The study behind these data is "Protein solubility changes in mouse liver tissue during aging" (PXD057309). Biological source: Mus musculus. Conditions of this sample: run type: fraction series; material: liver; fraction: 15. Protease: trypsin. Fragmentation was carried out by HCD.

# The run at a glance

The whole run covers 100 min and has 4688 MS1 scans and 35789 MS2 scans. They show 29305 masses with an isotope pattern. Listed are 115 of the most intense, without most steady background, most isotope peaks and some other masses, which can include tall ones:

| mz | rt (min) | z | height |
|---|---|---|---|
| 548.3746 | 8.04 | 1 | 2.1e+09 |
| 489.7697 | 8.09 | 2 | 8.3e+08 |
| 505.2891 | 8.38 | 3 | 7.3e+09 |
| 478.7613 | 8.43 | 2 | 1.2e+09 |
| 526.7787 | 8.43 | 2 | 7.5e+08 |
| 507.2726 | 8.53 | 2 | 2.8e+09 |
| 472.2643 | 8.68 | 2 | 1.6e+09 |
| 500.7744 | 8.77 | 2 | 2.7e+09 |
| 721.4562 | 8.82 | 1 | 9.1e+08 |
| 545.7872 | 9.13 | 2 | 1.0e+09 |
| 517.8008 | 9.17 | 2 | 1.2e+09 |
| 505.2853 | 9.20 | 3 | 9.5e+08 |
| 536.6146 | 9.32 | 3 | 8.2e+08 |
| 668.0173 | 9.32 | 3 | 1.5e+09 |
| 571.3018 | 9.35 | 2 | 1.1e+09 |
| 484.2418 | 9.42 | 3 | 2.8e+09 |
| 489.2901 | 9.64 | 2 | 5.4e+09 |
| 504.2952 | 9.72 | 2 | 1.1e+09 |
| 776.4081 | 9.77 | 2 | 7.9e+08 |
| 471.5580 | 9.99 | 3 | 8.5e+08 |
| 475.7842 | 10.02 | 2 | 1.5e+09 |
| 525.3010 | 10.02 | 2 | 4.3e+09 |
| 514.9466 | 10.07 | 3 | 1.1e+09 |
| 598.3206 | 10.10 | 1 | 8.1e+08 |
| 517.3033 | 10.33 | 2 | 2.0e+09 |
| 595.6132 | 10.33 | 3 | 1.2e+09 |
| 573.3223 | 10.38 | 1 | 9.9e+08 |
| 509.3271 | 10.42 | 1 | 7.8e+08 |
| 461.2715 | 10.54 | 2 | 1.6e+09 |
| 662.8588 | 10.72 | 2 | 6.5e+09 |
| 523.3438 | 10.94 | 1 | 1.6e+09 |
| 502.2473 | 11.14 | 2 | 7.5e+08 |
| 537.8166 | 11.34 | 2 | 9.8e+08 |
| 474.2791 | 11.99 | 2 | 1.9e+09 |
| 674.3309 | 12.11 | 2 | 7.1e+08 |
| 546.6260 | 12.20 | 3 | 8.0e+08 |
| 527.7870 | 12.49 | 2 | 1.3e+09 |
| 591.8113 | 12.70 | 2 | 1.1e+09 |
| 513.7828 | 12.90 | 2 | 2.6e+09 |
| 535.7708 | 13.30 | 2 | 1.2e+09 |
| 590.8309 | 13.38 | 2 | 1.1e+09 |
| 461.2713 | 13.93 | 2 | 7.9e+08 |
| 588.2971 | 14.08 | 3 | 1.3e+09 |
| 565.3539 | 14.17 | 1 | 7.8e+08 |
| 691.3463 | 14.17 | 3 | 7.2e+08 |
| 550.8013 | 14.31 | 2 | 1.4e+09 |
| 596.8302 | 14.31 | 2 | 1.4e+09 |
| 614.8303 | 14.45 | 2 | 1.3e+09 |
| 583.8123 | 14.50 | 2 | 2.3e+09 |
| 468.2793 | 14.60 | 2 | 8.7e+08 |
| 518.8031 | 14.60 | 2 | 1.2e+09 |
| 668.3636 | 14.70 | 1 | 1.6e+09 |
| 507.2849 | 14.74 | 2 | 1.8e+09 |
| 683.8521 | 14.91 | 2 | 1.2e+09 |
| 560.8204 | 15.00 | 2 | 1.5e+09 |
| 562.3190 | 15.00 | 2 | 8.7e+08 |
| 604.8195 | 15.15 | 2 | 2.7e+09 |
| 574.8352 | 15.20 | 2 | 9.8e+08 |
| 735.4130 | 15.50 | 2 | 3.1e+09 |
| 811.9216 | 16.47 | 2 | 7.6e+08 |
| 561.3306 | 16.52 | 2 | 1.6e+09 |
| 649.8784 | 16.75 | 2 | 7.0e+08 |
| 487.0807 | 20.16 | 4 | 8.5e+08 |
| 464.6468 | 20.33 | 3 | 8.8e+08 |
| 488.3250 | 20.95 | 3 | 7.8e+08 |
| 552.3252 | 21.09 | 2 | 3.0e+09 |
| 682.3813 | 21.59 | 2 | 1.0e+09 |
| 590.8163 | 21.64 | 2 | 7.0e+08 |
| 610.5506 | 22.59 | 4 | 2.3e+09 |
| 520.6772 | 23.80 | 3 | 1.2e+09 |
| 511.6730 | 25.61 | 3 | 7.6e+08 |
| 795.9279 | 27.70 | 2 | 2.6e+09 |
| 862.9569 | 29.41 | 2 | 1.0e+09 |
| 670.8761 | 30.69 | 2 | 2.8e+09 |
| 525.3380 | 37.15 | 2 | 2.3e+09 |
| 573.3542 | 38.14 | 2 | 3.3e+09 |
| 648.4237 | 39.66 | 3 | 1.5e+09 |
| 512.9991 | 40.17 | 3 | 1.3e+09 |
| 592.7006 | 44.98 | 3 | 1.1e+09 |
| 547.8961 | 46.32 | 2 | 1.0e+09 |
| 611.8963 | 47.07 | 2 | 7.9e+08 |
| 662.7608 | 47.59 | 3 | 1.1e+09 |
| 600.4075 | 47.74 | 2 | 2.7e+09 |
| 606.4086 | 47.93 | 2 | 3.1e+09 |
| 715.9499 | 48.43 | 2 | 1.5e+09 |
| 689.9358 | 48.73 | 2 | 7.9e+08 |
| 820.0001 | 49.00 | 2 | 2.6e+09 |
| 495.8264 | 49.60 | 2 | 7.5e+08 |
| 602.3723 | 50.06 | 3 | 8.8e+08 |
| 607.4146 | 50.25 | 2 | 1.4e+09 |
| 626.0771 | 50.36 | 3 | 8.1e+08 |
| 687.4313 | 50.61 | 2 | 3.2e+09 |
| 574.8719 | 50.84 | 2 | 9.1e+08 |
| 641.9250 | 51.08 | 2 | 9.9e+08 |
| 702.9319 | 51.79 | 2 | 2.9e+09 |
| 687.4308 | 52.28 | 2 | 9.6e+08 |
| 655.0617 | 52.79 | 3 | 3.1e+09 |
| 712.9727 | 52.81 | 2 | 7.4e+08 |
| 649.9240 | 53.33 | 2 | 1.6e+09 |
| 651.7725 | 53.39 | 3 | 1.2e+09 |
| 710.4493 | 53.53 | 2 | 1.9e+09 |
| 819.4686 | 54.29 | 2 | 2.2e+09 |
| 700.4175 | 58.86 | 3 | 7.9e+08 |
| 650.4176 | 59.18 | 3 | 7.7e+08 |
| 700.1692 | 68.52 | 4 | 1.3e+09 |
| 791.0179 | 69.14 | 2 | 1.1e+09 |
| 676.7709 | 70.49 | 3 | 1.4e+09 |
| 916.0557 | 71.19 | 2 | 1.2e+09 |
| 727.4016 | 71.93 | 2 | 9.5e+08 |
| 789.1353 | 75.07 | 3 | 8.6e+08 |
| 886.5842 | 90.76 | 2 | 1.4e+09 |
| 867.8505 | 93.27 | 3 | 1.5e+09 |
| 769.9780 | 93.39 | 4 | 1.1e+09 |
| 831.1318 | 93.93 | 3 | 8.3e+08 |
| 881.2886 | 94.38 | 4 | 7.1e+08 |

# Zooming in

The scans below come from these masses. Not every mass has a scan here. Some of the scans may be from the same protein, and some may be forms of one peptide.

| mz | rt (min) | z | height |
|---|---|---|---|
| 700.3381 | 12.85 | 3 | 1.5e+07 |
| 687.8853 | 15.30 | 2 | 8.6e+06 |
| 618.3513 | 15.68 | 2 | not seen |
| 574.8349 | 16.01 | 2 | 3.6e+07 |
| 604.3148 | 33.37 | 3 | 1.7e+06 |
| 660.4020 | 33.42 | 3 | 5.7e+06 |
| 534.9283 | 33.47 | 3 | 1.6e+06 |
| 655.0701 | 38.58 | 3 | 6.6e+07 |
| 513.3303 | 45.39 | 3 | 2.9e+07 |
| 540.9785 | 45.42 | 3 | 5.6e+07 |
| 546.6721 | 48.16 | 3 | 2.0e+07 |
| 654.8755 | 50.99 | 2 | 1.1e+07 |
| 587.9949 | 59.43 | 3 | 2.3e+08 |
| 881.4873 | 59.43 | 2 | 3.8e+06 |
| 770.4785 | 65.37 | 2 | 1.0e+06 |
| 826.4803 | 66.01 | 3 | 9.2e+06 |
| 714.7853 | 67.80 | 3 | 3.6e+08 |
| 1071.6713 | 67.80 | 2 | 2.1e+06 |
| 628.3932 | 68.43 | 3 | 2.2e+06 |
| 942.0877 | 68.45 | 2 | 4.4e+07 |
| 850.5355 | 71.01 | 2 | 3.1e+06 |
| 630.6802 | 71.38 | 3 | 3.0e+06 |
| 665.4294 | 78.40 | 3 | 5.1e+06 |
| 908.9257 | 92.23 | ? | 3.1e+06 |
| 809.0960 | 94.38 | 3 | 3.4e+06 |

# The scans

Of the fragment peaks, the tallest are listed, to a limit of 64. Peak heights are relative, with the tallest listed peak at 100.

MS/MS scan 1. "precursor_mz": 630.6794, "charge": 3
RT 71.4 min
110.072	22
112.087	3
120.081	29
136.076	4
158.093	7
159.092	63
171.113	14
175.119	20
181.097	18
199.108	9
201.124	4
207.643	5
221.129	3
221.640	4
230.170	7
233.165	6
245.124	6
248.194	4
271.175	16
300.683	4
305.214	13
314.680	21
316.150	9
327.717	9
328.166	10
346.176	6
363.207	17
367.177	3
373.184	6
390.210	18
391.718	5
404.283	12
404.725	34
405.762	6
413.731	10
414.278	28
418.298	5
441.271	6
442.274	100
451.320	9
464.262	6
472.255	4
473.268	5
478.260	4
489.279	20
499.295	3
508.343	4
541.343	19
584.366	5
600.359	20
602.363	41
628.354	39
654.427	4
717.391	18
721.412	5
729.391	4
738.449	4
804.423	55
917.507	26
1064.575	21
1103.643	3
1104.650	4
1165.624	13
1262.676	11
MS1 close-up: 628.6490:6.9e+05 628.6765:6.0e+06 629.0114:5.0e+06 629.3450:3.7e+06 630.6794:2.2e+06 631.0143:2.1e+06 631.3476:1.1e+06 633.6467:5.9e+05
Peptide call: (tmtpro)-HWPTFISDIVGASR
Est. probability: 0.99
Alternatives: none
Annotated peaks:
110.07	Imm-H
112.09	Imm-R-NH3
120.08	Imm-F
158.09	y1-NH3
159.09	Imm-W
171.11	internal PT-CO
175.12	y1
181.10	internal PT-H2O
199.11	internal PT
201.12	internal IS
221.64	b1++
245.12	y2-NH3
305.21	cleaved tag
314.68	b2++
316.15	internal ISD
328.17	internal PTF-H2O
346.18	internal PTF
363.21	b3++
373.18	y4-NH3
390.21	y4
404.73	b4-H2O++
413.73	b4++
414.28	a1
442.27	b1
472.26	y5-NH3
478.26	b5-H2O++
489.28	y5
600.36	a2
602.36	y6
628.35	b2
717.39	y7
804.42	y8
917.51	y9
1064.58	y10
1165.62	y11
1262.68	y12

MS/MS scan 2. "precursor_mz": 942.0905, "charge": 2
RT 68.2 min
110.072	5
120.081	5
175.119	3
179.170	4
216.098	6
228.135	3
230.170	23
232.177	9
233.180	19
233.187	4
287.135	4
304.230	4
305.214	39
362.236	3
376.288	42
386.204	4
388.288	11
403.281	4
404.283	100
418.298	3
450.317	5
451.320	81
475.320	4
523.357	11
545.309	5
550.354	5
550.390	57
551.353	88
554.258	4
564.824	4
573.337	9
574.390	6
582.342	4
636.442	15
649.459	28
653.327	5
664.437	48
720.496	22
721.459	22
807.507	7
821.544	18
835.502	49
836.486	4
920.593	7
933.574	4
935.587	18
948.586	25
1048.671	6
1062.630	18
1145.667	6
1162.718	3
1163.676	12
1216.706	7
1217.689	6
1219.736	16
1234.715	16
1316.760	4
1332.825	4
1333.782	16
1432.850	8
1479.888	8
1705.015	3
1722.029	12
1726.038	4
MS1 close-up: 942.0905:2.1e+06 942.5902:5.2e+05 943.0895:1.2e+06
Peptide call: (tmtpro)-VFIGNLNTAVVK(tmtpro)
Est. probability: 0.99
Alternatives: none
Annotated peaks:
120.08	Imm-F
216.10	internal NT
228.14	internal NL
287.14	internal NTA
305.21	cleaved tag
376.29	a1
386.20	internal NTAV
404.28	b1
451.32	y1
523.36	a2
550.39	y2
551.35	b2
636.44	a3
649.46	y3
664.44	b3
720.50	y4
721.46	b4
807.51	a5
821.54	y5
835.50	b5
920.59	a6
933.57	precursor-NH3++
935.59	y6
948.59	b6
1048.67	y7
1062.63	b7
1145.67	b8-H2O
1162.72	y8
1163.68	b8
1216.71	b9-H2O
1217.69	b9-NH3
1219.74	y9
1234.72	b9
1316.76	b10-NH3
1332.83	y10
1333.78	b10
1432.85	b11
1479.89	y11

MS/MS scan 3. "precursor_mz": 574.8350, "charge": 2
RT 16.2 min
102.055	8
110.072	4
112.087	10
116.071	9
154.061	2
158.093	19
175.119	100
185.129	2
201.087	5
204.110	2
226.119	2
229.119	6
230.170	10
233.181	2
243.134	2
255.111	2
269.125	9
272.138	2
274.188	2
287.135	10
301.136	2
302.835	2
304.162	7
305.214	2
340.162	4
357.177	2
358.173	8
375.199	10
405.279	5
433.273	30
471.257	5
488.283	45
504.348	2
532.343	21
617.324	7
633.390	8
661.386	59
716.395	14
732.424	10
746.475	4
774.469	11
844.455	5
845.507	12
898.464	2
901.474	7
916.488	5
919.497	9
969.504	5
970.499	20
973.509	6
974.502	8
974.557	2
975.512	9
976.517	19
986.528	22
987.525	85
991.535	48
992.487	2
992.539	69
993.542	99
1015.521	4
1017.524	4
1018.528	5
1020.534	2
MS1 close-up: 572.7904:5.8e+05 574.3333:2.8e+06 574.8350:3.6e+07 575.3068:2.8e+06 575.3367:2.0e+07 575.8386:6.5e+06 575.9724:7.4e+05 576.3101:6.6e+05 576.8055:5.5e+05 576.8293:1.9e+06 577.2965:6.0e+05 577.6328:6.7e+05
Peptide call: (tmtpro)-QVEALER
Est. probability: 0.99
Alternatives: none
Annotated peaks:
102.06	Imm-E
112.09	Imm-R-NH3
158.09	y1-NH3
175.12	y1
287.14	y2-NH3
304.16	y2
305.21	cleaved tag
405.28	a1
433.27	b1
471.26	y4-NH3
488.28	y4
504.35	a2
532.34	b2
617.32	y5
633.39	a3
661.39	b3
716.40	y6
732.42	b4
845.51	b5
974.56	b6

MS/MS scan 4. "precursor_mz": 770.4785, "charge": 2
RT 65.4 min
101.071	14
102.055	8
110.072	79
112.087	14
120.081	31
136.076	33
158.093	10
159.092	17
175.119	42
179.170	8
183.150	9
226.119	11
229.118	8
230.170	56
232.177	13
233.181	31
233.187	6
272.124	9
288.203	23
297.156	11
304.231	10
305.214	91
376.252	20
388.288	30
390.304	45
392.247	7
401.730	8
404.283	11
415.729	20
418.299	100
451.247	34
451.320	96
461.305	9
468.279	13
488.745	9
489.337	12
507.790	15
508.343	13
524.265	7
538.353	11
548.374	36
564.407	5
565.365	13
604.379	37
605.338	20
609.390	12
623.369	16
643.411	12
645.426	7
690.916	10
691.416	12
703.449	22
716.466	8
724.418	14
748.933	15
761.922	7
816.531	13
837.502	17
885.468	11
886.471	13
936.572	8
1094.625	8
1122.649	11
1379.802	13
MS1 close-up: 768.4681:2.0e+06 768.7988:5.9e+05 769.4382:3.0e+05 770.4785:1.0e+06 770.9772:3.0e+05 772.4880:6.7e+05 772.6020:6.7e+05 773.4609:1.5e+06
Peptide call: (tmtpro)-IWVLTGDK(tmtpro)
Est. probability: 0.50
Alternatives: (tmtpro)-LWVLTGDK(tmtpro) (0.50)
The I/L forms fit the peaks equally well.
Annotated peaks (first sequence):
159.09	Imm-W
305.21	cleaved tag
390.30	a1
418.30	b1
451.32	y1
604.38	b2
623.37	y3
703.45	b3
724.42	y4
816.53	b4
837.50	y5
936.57	y6
1122.65	y7

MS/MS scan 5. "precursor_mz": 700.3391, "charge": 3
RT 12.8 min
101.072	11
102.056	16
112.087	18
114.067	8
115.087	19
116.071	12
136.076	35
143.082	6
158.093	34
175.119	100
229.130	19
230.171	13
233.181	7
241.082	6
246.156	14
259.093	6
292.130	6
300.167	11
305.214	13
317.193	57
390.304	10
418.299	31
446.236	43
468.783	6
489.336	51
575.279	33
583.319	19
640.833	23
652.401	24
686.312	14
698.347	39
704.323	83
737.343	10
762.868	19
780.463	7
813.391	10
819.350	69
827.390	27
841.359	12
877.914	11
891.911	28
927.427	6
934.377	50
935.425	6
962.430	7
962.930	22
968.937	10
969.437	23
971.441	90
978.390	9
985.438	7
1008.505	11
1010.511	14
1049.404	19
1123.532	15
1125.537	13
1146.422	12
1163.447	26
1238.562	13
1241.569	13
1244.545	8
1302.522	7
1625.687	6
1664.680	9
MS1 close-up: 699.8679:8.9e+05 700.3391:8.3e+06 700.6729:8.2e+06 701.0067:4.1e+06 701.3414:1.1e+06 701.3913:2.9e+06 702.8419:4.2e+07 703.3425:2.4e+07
Peptide call: (tmtpro)-IAYQRNDDDEEEAAR
Est. probability: 0.99
Alternatives: none
Annotated peaks:
101.07	Imm-Q
102.06	Imm-E
112.09	Imm-R-NH3
115.09	internal AA-CO
136.08	Imm-Y
143.08	internal AA
158.09	y1-NH3
175.12	y1
229.13	y2-NH3
241.08	internal EE-H2O
246.16	y2
259.09	internal EE
292.13	internal YQ
300.17	y3-NH3
305.21	cleaved tag
317.19	y3
390.30	a1
418.30	b1
446.24	y4
468.78	b5++
489.34	b2
575.28	y5
583.32	b7++
640.83	b8++
652.40	b3
686.31	y6-H2O
698.35	b9++
704.32	y6
762.87	b10++
780.46	b4
819.35	y7
827.39	b11++
841.36	y14++
891.91	b12++
927.43	b13++
934.38	y8
1049.40	y9
1146.42	y10-NH3
1163.45	y10
1302.52	y11-NH3
1664.68	y14-NH3

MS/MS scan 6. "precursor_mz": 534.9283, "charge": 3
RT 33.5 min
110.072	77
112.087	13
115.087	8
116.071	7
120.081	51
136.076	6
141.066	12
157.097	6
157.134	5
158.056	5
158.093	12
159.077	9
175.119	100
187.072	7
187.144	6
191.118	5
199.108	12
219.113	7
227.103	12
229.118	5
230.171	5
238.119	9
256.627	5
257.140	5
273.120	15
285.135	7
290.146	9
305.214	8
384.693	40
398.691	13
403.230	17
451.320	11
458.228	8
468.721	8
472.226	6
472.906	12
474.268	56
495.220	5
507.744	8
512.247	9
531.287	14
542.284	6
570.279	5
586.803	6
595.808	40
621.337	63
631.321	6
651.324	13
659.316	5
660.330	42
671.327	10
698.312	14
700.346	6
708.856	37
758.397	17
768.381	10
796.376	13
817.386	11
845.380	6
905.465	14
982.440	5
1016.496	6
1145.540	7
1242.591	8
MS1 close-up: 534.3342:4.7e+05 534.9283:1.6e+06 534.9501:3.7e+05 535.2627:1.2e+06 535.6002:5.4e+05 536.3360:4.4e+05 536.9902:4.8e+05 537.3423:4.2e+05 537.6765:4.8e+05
Peptide call: (ac)-GSPEERFHFAIDR
Est. probability: 0.99
Alternatives: none
Annotated peaks:
110.07	Imm-H
112.09	Imm-R-NH3
120.08	Imm-F
158.09	y1-NH3
159.08	a2
175.12	y1
187.07	b2
191.12	internal FA-CO
199.11	internal PE-CO
219.11	internal FA
227.10	internal PE
229.12	internal ID
257.14	internal FH-CO
273.12	y2-NH3
285.14	internal FH
290.15	y2
403.23	y3
472.91	y11+++
474.27	y4
512.25	internal PEER
531.29	y8++
570.28	internal ERFH
586.80	y9-H2O++
595.81	y9++
621.34	y5
651.32	y10-H2O++
659.32	internal PEERF
660.33	y10++
698.31	b6
700.35	y11-NH3++
708.86	y11++
758.40	y6
796.38	internal PEERFH
817.39	a7
845.38	b7
905.47	y7
982.44	b8

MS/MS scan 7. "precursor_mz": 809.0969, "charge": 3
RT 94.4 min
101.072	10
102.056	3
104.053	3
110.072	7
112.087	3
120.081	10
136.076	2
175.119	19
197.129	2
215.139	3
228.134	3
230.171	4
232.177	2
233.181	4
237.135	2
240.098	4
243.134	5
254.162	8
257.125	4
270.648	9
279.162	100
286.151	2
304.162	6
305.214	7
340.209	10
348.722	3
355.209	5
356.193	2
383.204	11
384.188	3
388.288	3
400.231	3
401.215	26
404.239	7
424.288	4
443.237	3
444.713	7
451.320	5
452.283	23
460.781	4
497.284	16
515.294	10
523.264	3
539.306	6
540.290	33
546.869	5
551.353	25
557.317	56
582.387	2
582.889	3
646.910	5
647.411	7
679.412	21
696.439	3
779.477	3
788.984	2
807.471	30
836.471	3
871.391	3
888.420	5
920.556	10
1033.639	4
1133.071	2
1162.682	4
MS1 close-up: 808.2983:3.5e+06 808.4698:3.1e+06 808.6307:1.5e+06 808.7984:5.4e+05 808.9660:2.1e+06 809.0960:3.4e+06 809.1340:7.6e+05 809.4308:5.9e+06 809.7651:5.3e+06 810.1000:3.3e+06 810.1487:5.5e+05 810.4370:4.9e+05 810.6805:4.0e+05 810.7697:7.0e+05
Peptide call: (tmtpro)-FVQQLLELFDSEDPRER
Est. probability: 0.99
Alternatives: none
Annotated peaks:
101.07	Imm-Q
102.06	Imm-E
112.09	Imm-R-NH3
120.08	Imm-F
175.12	y1
215.14	internal LE-CO
228.13	internal VQ
243.13	internal LE
254.16	internal PR
257.13	internal QQ
270.65	y4-NH3++
279.16	y4++
286.15	y2-H2O
304.16	y2
305.21	cleaved tag
356.19	internal VQQ
383.20	internal PRE
424.29	a1
443.24	y3-NH3
444.71	y7++
452.28	b1
539.31	y4-H2O
540.29	y4-NH3
551.35	b2
557.32	y4
679.41	b3
779.48	a4
807.47	b4
871.39	y7-NH3
888.42	y7
920.56	b5
1033.64	b6
1162.68	b7

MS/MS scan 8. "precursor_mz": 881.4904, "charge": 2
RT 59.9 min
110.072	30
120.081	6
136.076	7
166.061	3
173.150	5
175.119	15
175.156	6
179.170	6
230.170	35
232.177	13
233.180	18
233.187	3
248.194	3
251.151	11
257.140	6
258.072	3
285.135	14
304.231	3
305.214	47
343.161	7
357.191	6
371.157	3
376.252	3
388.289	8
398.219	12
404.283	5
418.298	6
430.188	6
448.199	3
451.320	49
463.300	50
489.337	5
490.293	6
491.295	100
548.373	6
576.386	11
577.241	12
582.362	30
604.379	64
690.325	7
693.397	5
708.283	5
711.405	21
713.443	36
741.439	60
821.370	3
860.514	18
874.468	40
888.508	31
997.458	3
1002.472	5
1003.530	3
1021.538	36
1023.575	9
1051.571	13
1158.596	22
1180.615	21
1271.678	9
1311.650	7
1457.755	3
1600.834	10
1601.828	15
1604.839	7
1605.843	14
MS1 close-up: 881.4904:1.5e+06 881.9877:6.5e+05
Peptide call: (tmtpro)-WLHFYEMK(tmtpro)
Est. probability: 0.99
Alternatives: none
Annotated peaks:
110.07	Imm-H
120.08	Imm-F
136.08	Imm-Y
251.15	internal LH
257.14	internal HF-CO
285.14	internal HF
305.21	cleaved tag
398.22	internal LHF
448.20	internal HFY
451.32	y1
463.30	a1
491.30	b1
576.39	a2
577.24	internal HFYE
582.36	y2
604.38	b2
693.40	y3-H2O
711.41	y3
713.44	a3
741.44	b3
860.51	a4
874.47	y4
888.51	b4
1003.53	y5-H2O
1021.54	y5
1023.58	a5
1051.57	b5
1158.60	y6
1180.62	b6
1271.68	y7
1311.65	b7

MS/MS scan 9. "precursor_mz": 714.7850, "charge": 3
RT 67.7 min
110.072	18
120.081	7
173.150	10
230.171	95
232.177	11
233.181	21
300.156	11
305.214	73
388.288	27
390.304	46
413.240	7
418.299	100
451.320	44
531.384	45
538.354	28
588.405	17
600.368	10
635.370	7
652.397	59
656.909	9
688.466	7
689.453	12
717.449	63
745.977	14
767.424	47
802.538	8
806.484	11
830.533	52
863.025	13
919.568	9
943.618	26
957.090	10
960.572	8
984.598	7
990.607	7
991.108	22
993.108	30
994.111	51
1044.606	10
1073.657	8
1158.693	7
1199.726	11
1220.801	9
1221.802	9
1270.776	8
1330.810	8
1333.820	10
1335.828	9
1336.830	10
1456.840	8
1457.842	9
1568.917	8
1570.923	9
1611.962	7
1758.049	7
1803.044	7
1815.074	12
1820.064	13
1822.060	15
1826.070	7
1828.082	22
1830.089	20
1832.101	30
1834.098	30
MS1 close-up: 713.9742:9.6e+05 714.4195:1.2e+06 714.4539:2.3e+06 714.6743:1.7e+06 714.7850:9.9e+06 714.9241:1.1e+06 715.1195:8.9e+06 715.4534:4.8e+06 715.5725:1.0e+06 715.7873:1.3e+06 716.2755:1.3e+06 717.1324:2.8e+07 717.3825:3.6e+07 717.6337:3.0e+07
Peptide call: (tmtpro)-LLGELLK(tmtpro)DNSK(tmtpro)
Est. probability: 0.99
Alternatives: none
Annotated peaks:
300.16	internal LGE
305.21	cleaved tag
390.30	a1
413.24	internal LGEL
418.30	b1
451.32	y1
531.38	b2
538.35	y2
588.41	b3
600.37	y5++
635.37	y3-NH3
652.40	y3
656.91	y6++
688.47	b7++
689.45	a4
717.45	b4
745.98	b8++
767.42	y4
802.54	a5
806.48	y9++
830.53	b5
863.03	y10++
943.62	b6
1199.73	y5
1611.96	y9

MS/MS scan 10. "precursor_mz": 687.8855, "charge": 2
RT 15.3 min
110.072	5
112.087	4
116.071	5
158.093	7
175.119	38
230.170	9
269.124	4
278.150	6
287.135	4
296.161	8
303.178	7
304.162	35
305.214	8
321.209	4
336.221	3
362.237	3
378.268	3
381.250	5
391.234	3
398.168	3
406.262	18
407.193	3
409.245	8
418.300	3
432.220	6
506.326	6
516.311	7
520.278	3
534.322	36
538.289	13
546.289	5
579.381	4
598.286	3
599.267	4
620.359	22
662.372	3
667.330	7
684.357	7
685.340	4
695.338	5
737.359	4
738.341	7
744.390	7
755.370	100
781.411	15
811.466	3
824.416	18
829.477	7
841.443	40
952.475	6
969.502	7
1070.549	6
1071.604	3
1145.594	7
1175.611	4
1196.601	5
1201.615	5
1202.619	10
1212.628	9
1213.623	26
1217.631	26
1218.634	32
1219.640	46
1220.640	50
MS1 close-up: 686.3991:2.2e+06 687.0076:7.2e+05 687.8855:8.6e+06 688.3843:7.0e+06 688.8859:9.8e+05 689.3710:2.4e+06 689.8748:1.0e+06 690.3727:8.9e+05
Peptide call: (tmtpro)-TQPPTIEER
Est. probability: 0.99
Alternatives: none
Annotated peaks:
112.09	Imm-R-NH3
158.09	y1-NH3
175.12	y1
278.15	internal PPT-H2O
287.14	y2-NH3
296.16	internal PPT
304.16	y2
305.21	cleaved tag
378.27	a1
406.26	b1
409.25	internal PPTI
506.33	a2
516.31	b2-H2O
534.32	b2
538.29	internal PPTIE
546.29	y4
667.33	internal PPTIEE
744.39	y6
811.47	b5-H2O
824.42	y7-NH3
829.48	b5
841.44	y7
952.48	y8-NH3
969.50	y8
1071.60	b7

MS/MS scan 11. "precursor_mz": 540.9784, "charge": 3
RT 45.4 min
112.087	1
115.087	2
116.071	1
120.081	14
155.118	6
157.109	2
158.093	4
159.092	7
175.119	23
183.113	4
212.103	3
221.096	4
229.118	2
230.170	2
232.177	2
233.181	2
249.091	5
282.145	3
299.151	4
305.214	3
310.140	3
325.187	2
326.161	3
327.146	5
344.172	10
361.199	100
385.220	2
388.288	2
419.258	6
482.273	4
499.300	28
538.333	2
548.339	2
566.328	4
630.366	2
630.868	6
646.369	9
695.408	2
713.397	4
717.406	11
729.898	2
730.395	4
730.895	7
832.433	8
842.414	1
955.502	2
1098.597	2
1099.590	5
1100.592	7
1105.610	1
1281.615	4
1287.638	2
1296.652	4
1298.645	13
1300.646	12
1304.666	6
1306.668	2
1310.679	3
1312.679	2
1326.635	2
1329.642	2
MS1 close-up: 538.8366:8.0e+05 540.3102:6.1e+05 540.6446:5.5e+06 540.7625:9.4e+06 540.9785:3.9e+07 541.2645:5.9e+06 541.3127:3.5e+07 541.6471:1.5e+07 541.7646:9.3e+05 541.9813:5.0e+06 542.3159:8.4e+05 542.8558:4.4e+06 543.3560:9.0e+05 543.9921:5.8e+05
Peptide call: (tmtpro)-NFFK(tmtpro)DWR
Est. probability: 0.98
Alternatives: none
Annotated peaks:
112.09	Imm-R-NH3
120.08	Imm-F
157.11	y1-H2O
158.09	y1-NH3
159.09	Imm-W
175.12	y1
305.21	cleaved tag
344.17	y2-NH3
361.20	y2
419.26	b1
538.33	a2
548.34	internal K(tmtpro)D
566.33	b2
630.87	b5++
695.41	internal FK(tmtpro)D
713.40	b3

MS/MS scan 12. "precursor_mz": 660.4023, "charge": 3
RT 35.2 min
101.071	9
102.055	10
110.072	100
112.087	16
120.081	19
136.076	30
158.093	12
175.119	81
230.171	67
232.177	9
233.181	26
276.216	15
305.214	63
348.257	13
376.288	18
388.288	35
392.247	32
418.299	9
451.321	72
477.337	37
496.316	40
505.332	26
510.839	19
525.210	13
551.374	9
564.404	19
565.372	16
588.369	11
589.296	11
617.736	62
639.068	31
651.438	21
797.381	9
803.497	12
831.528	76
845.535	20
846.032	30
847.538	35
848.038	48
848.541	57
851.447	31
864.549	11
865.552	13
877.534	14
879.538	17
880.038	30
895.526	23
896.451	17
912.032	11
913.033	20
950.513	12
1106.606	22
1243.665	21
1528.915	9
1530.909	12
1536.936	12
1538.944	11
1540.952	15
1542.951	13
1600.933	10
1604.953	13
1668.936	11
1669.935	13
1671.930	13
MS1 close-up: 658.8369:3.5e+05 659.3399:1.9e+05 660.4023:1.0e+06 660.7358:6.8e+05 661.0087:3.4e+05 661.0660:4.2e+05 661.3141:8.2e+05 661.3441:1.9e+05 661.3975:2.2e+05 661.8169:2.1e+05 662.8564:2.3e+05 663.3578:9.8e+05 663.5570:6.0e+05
Peptide call: (tmtpro)-SIM(ox)K(tmtpro)PM(ox)SLK(tmtpro)
Est. probability: 0.90
Alternatives: none
Annotated peaks:
305.21	cleaved tag
392.25	b1
451.32	y1
477.34	a2
505.33	b2
564.40	y2
588.37	b3-CH4SO
639.07	precursor-CH4SO+++
651.44	y3
831.53	y5-CH4SO
895.53	y5

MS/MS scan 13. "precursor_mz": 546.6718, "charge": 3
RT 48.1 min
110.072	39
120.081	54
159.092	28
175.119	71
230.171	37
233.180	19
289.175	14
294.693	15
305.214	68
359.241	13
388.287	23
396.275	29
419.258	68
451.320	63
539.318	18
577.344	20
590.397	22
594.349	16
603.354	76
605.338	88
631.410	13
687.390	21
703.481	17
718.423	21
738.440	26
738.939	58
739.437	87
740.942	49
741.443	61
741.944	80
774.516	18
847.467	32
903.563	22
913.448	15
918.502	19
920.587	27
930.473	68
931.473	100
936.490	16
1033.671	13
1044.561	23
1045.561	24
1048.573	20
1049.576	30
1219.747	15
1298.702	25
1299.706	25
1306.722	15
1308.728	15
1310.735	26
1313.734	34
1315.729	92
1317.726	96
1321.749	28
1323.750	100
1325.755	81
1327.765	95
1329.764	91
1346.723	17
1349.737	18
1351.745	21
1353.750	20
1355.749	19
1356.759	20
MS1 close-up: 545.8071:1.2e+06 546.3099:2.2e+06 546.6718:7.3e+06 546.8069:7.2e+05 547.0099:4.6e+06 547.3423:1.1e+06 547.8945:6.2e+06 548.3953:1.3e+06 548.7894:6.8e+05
Peptide call: (tmtpro)-NWIEALRK(tmtpro)
Est. probability: 0.99
Alternatives: none
Annotated peaks:
159.09	Imm-W
305.21	cleaved tag
396.28	y4++
419.26	b1
451.32	y1
577.34	a2
590.40	y2-NH3
594.35	b7++
605.34	b2
703.48	y3-NH3
718.42	b3
774.52	y4-NH3
847.47	b4
903.56	y5-NH3
918.50	b5
920.59	y5
1033.67	y6
1219.75	y7

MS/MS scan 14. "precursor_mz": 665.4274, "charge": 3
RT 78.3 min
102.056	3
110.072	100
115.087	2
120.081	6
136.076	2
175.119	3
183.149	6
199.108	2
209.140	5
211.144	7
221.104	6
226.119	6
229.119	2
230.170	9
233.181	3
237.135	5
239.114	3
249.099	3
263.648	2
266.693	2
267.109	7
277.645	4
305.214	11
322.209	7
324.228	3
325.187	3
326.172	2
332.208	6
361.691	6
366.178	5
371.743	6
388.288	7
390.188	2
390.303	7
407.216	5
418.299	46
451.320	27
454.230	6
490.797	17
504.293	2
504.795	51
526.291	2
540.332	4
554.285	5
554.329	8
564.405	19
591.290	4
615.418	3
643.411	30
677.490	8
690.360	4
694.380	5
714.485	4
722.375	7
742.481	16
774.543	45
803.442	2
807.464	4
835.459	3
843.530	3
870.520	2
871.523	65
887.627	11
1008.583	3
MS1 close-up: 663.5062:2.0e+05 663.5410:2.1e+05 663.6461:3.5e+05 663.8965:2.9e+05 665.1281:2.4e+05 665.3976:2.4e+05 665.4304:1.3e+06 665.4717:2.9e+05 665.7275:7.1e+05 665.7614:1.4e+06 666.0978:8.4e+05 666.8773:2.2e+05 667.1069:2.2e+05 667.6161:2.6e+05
Peptide call: (tmtpro)-LPQVEHVLPLLK(tmtpro)
Est. probability: 0.99
Alternatives: none
Annotated peaks:
102.06	Imm-E
110.07	Imm-H
183.15	internal LP-CO
209.14	internal HV-CO
211.14	internal LP
226.12	internal PQ
229.12	internal VE
237.14	internal HV
239.11	internal EH-CO
249.10	internal EH-H2O
267.11	internal EH
305.21	cleaved tag
324.23	internal LPL
325.19	internal PQV
366.18	internal VEH
390.30	a1
418.30	b1
451.32	y1
454.23	internal PQVE
504.80	b6++
554.33	b7++
564.41	y2
591.29	internal PQVEH
615.42	a3
643.41	b3
677.49	y3
690.36	internal PQVEHV
714.49	a4
742.48	b4
774.54	y4
843.53	a5
871.52	b5
887.63	y5
1008.58	b6

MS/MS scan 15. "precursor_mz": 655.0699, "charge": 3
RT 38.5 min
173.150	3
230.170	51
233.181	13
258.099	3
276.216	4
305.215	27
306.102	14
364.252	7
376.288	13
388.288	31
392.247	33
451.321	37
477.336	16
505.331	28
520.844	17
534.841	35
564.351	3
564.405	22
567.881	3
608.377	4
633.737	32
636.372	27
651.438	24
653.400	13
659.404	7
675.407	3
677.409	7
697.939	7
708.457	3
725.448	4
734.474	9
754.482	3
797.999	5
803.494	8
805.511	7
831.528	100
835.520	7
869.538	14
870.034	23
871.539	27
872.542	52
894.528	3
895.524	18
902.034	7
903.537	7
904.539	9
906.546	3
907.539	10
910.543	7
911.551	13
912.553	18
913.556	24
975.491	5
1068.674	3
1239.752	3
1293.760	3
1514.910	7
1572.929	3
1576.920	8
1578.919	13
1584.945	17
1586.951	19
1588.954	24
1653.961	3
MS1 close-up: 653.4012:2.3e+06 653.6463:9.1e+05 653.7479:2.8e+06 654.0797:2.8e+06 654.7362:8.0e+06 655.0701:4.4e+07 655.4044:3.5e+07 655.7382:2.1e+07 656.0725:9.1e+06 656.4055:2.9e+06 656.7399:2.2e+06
Relative to scan 12, the neutral mass is about 16.00 Da lighter. Recurring here: scan 12's b1, b2, y1, y2, y3 and y5.
Peptide call: (tmtpro)-SIMK(tmtpro)PM(ox)SLK(tmtpro)
Est. probability: 0.99
Alternatives: none
Annotated peaks:
305.22	cleaved tag
364.25	a1
392.25	b1
451.32	y1
477.34	a2
505.33	b2
534.84	b4++
564.41	y2
608.38	a3
633.74	precursor-CH4SO+++
636.37	b3
651.44	y3
734.47	y4-CH4SO
831.53	y5-CH4SO
895.52	y5
1068.67	b4

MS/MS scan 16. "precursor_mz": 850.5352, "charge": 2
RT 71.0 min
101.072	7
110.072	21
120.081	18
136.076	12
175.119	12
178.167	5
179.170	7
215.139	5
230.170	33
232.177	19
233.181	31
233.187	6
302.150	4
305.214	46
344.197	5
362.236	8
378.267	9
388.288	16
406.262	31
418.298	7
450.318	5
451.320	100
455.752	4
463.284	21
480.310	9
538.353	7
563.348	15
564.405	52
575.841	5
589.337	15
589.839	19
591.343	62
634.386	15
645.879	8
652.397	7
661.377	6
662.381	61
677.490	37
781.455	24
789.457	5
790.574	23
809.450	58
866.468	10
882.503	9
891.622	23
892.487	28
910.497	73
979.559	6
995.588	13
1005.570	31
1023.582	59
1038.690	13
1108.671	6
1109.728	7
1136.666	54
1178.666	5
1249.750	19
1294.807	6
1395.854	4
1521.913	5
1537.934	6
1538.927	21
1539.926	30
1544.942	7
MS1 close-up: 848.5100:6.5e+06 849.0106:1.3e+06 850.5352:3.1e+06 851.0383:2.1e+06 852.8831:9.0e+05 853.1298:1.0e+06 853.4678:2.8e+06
Peptide call: (tmtpro)-TGQAFTLLLK(tmtpro)
Est. probability: 0.99
Alternatives: none
Annotated peaks:
101.07	Imm-Q
120.08	Imm-F
215.14	internal TL
305.21	cleaved tag
378.27	a1
406.26	b1
451.32	y1
463.28	b2
563.35	a3
564.41	y2
591.34	b3
634.39	a4
662.38	b4
677.49	y3
781.46	a5
790.57	y4
809.45	b5
882.50	a6
891.62	y5
892.49	b6-H2O
910.50	b6
995.59	a7
1005.57	b7-H2O
1023.58	b7
1038.69	y6
1108.67	a8
1109.73	y7
1136.67	b8
1249.75	b9
1294.81	y9

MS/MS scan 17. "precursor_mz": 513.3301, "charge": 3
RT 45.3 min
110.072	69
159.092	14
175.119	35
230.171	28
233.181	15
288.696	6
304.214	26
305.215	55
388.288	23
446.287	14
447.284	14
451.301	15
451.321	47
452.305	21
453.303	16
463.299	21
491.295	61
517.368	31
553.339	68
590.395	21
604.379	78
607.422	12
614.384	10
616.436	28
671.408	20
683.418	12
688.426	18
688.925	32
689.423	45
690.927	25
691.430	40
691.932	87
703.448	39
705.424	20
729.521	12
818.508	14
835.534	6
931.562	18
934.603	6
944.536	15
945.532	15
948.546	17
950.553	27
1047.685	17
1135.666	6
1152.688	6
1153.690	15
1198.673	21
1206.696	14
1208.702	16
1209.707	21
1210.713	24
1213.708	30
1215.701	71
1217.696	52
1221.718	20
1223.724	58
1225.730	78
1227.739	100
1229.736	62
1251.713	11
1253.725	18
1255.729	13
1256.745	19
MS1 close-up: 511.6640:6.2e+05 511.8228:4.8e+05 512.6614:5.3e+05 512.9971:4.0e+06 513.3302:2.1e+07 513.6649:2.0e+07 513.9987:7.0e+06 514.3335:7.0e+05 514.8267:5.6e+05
Peptide call: (tmtpro)-WLVIDRK(tmtpro)
Est. probability: 0.99
Alternatives: none
Annotated peaks:
159.09	Imm-W
304.21	y2++
305.22	cleaved tag
451.32	y1
463.30	a1
491.30	b1
590.40	y2-NH3
604.38	b2
607.42	y2
703.45	b3
705.42	y3-NH3
818.51	y4-NH3
835.53	y4
931.56	b5
934.60	y5
1047.69	y6

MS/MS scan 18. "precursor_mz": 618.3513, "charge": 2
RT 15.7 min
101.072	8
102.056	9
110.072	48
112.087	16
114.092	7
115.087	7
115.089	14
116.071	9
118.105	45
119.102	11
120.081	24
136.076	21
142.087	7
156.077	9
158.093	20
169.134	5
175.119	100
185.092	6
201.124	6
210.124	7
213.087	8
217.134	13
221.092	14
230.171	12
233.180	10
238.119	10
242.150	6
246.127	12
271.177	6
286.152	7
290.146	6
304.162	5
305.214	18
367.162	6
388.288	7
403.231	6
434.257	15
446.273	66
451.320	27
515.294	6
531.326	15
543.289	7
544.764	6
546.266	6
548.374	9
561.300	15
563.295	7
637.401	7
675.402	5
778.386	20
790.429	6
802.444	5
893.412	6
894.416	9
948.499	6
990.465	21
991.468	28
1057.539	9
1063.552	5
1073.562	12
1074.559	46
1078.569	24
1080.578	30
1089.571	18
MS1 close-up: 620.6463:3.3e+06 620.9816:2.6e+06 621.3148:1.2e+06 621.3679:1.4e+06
Peptide call: (tmtpro)-ASLQEVER
Est. probability: 0.35
Alternatives: anything else (0.65)
Annotated peaks:
101.07	Imm-Q
102.06	Imm-E
112.09	Imm-R-NH3
158.09	y1-NH3
175.12	y1
286.15	y2-H2O
304.16	y2
305.21	cleaved tag
403.23	y3
548.37	a3

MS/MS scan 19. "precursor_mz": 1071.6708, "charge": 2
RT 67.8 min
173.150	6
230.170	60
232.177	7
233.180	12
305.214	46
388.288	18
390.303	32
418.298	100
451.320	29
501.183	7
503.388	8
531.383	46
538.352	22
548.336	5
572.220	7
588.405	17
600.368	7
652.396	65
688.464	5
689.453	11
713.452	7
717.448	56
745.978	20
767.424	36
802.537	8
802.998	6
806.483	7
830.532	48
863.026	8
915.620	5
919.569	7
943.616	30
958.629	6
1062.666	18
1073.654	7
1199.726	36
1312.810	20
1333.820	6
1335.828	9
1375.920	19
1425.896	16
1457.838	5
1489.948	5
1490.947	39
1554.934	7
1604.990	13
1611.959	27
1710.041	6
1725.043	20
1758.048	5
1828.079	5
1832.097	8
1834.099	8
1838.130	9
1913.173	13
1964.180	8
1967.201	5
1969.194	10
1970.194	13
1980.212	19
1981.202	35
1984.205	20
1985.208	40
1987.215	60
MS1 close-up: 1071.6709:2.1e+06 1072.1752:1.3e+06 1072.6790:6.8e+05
Same neutral mass as scan 9, at another charge and at about the same time. Shared peaks include scan 9's y2, y3, y4, y5, y5++, y9, y9++ and y10++.
Peptide call: (tmtpro)-LLGELLK(tmtpro)DNSK(tmtpro)
Est. probability: 0.99
Alternatives: none
Annotated peaks:
305.21	cleaved tag
390.30	a1
418.30	b1
451.32	y1
503.39	a2
531.38	b2
538.35	y2
548.34	internal K(tmtpro)D
588.41	b3
600.37	y5++
652.40	y3
688.46	b7++
689.45	a4
713.45	y7++
717.45	b4
745.98	b8++
767.42	y4
802.54	a5
803.00	b9++
806.48	y9++
830.53	b5
863.03	y10++
915.62	a6
943.62	b6
1062.67	precursor-H2O++
1199.73	y5
1312.81	y6
1375.92	b7
1425.90	y7
1490.95	b8
1554.93	y8
1604.99	b9
1611.96	y9
1725.04	y10

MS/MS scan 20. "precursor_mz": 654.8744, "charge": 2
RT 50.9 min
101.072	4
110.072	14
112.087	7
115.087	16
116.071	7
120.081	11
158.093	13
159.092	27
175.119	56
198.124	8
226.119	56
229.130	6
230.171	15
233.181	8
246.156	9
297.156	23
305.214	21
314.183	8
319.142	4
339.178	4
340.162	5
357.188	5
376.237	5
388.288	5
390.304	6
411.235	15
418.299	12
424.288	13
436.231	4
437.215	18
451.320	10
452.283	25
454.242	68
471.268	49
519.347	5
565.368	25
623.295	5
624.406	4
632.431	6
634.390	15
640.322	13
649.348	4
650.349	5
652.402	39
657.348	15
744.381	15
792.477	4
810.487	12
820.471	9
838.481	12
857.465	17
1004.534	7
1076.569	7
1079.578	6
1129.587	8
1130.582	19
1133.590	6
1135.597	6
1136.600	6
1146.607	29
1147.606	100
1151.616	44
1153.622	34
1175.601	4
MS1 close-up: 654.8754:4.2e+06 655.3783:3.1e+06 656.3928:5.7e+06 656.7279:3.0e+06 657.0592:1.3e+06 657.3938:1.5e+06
Peptide call: (tmtpro)-FLSWPQAR
Est. probability: 0.99
Alternatives: none
Annotated peaks:
101.07	Imm-Q
112.09	Imm-R-NH3
120.08	Imm-F
158.09	y1-NH3
159.09	Imm-W
175.12	y1
198.12	internal PQ-CO
226.12	internal PQ
229.13	y2-NH3
246.16	y2
297.16	internal PQA
305.21	cleaved tag
357.19	y3-NH3
424.29	a1
452.28	b1
454.24	y4-NH3
471.27	y4
565.37	b2
624.41	a3
634.39	b3-H2O
640.32	y5-NH3
652.40	b3
657.35	y5
744.38	y6
810.49	a4
820.47	b4-H2O
838.48	b4
857.47	y7

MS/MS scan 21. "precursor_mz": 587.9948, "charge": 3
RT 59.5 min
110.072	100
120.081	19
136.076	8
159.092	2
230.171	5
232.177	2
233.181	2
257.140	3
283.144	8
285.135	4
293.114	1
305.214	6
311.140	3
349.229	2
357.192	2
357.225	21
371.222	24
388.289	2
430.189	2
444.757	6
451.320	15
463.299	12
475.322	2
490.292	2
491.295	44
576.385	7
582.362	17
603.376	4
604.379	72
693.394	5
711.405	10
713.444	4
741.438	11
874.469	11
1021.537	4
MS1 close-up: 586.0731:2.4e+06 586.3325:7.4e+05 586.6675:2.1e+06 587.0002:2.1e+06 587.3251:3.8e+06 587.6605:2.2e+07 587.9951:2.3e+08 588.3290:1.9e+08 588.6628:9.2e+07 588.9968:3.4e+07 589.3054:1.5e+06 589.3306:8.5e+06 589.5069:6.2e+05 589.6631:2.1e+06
The same neutral mass as scan 8, in a different charge state and at about the same time. Shared peaks include scan 8's b1, b2, b3, y1, y2, y3, y4 and y5.
Peptide call: (tmtpro)-WLHFYEMK(tmtpro)
Est. probability: 0.99
Alternatives: none
Annotated peaks:
110.07	Imm-H
120.08	Imm-F
136.08	Imm-Y
159.09	Imm-W
257.14	internal HF-CO
283.14	internal FY-CO
285.14	internal HF
293.11	internal YE
305.21	cleaved tag
311.14	internal FY
371.22	b3++
444.76	b4++
451.32	y1
463.30	a1
491.30	b1
576.39	a2
582.36	y2
604.38	b2
693.39	y3-H2O
711.41	y3
713.44	a3
741.44	b3
874.47	y4
1021.54	y5

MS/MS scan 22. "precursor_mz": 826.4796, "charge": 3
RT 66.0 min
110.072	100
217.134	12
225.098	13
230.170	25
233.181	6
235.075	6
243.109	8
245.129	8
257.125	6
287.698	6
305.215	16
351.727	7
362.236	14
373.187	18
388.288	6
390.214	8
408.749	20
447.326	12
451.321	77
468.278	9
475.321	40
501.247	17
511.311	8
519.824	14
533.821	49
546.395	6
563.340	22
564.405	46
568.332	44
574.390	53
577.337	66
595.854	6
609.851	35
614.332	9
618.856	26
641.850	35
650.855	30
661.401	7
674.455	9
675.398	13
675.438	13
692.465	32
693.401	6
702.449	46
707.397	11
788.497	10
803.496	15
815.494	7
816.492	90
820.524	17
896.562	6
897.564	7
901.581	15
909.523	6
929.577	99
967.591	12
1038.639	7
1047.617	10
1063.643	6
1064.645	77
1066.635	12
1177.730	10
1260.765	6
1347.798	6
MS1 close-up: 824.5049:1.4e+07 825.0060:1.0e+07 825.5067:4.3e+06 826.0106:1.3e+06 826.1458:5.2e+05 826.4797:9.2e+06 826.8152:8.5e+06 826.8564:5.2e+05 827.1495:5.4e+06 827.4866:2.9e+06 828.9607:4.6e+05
Peptide call: (tmtpro)-GIVQNLHSM(ox)LPFQQLK(tmtpro)
Est. probability: 0.99
Alternatives: none
Annotated peaks:
110.07	Imm-H
217.13	internal PF-CO
225.10	internal HS
235.08	internal SM(ox)
243.11	internal QN
245.13	internal PF
257.13	internal QQ
305.22	cleaved tag
362.24	b1
373.19	internal PFQ
447.33	a2
451.32	y1
475.32	b2
501.25	internal PFQQ
533.82	b7++
546.40	a3
564.41	y2
568.33	b8-H2O++
574.39	b3
577.34	b8++
614.33	internal PFQQL
641.85	b9-H2O++
650.86	b9++
674.46	y3-H2O
675.44	y3-NH3
692.47	y3
702.45	b4
707.40	b10++
788.50	a5
803.50	y4-NH3
816.49	b5
820.52	y4
901.58	a6
929.58	b6
967.59	y5
1038.64	a7
1047.62	y6-NH3
1064.65	y6
1066.64	b7
1177.73	y7
1260.77	y8-CH4SO
1347.80	y9-CH4SO

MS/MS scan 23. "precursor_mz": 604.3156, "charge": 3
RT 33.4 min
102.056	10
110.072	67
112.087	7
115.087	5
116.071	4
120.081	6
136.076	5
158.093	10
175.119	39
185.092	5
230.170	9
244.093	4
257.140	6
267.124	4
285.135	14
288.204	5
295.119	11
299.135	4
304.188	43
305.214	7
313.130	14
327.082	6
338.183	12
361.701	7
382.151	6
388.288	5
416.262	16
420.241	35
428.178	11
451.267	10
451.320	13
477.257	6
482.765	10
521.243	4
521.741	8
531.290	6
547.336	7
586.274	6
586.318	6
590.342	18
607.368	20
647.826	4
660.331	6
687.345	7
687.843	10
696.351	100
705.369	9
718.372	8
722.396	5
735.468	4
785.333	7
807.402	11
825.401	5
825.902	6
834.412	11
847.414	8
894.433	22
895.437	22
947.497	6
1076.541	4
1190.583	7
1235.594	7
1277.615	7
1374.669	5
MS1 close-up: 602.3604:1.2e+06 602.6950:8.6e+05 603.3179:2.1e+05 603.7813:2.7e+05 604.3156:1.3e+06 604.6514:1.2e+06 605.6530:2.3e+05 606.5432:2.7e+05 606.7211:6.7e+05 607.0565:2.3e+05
Peptide call: (tmtpro)-DPSNELEDLRYR
Est. probability: 0.99
Alternatives: none
Annotated peaks:
102.06	Imm-E
112.09	Imm-R-NH3
136.08	Imm-Y
158.09	y1-NH3
175.12	y1
185.09	internal PS
244.09	internal NE
299.14	internal PSN
304.19	y4++
305.21	cleaved tag
338.18	y2
361.70	y5++
420.24	b1
428.18	internal PSNE
477.26	y3-NH3
482.77	y7++
586.32	b3-H2O
590.34	y4-NH3
607.37	y4
647.83	y10++
687.35	y11-H2O++
687.84	y11-NH3++
696.35	y11++
705.37	y5-NH3
718.37	b4
722.40	y5
834.41	y6-NH3
847.41	b5
947.50	y7-NH3
1076.54	y8-NH3
1190.58	y9-NH3
1277.62	y10-NH3
1374.67	y11-NH3

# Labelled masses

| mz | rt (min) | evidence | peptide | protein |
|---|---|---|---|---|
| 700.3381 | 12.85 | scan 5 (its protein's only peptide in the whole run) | (tmtpro)-IAYQRNDDDEEEAAR | Cald1 (rests on one peptide) |
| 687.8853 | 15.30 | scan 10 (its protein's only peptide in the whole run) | (tmtpro)-TQPPTIEER | Pex39 (rests on one peptide) |
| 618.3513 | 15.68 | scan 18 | (tmtpro)-ASLQEVER (only a guess) | Crocc, if the peptide is right |
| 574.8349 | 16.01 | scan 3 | (tmtpro)-QVEALER | Crocc |
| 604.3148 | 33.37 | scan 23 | (tmtpro)-DPSNELEDLRYR | Syne3 |
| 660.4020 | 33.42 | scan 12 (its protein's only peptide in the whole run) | (tmtpro)-SIM(ox)K(tmtpro)PM(ox)SLK(tmtpro) | Haao (rests on one peptide) |
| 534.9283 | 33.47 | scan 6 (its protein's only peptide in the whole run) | (ac)-GSPEERFHFAIDR | Oplah (rests on one peptide) |
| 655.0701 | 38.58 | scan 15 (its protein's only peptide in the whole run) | (tmtpro)-SIMK(tmtpro)PM(ox)SLK(tmtpro) | Haao (rests on one peptide) |
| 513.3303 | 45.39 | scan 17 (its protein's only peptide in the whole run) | (tmtpro)-WLVIDRK(tmtpro) | Fads2 (or a close relative) (rests on one peptide) |
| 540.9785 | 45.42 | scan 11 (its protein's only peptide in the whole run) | (tmtpro)-NFFK(tmtpro)DWR | Top1 (rests on one peptide) |
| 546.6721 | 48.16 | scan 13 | (tmtpro)-NWIEALRK(tmtpro) | Triobp |
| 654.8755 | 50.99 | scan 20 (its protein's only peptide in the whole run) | (tmtpro)-FLSWPQAR | Tmem176b (rests on one peptide) |
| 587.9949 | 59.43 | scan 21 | (tmtpro)-WLHFYEMK(tmtpro) | Ester hydrolase C11orf54 homolog (Q91V76) |
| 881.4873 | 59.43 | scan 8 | (tmtpro)-WLHFYEMK(tmtpro) | Ester hydrolase C11orf54 homolog (Q91V76) |
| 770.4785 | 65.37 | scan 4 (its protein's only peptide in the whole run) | (tmtpro)-IWVLTGDK(tmtpro) (I or L uncertain) | Atp8a2 (or a close relative) (rests on one peptide) |
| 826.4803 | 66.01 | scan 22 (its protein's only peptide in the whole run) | (tmtpro)-GIVQNLHSM(ox)LPFQQLK(tmtpro) | Shpk (rests on one peptide) |
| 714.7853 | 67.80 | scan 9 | (tmtpro)-LLGELLK(tmtpro)DNSK(tmtpro) | Taldo1 |
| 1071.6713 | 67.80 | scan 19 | (tmtpro)-LLGELLK(tmtpro)DNSK(tmtpro) | Taldo1 |
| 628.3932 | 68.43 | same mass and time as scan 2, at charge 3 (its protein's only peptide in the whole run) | (tmtpro)-VFIGNLNTAVVK(tmtpro) | Raly (rests on one peptide) |
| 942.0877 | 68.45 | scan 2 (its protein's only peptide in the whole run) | (tmtpro)-VFIGNLNTAVVK(tmtpro) | Raly (rests on one peptide) |
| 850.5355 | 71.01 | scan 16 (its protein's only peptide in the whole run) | (tmtpro)-TGQAFTLLLK(tmtpro) | Ddx51 (rests on one peptide) |
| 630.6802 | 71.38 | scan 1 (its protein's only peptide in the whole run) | (tmtpro)-HWPTFISDIVGASR | Xpo1 (rests on one peptide) |
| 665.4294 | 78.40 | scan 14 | (tmtpro)-LPQVEHVLPLLK(tmtpro) | Mtrex |
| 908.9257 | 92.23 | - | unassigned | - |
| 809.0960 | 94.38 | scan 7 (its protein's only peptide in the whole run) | (tmtpro)-FVQQLLELFDSEDPRER | Ppp2r5a (rests on one peptide) |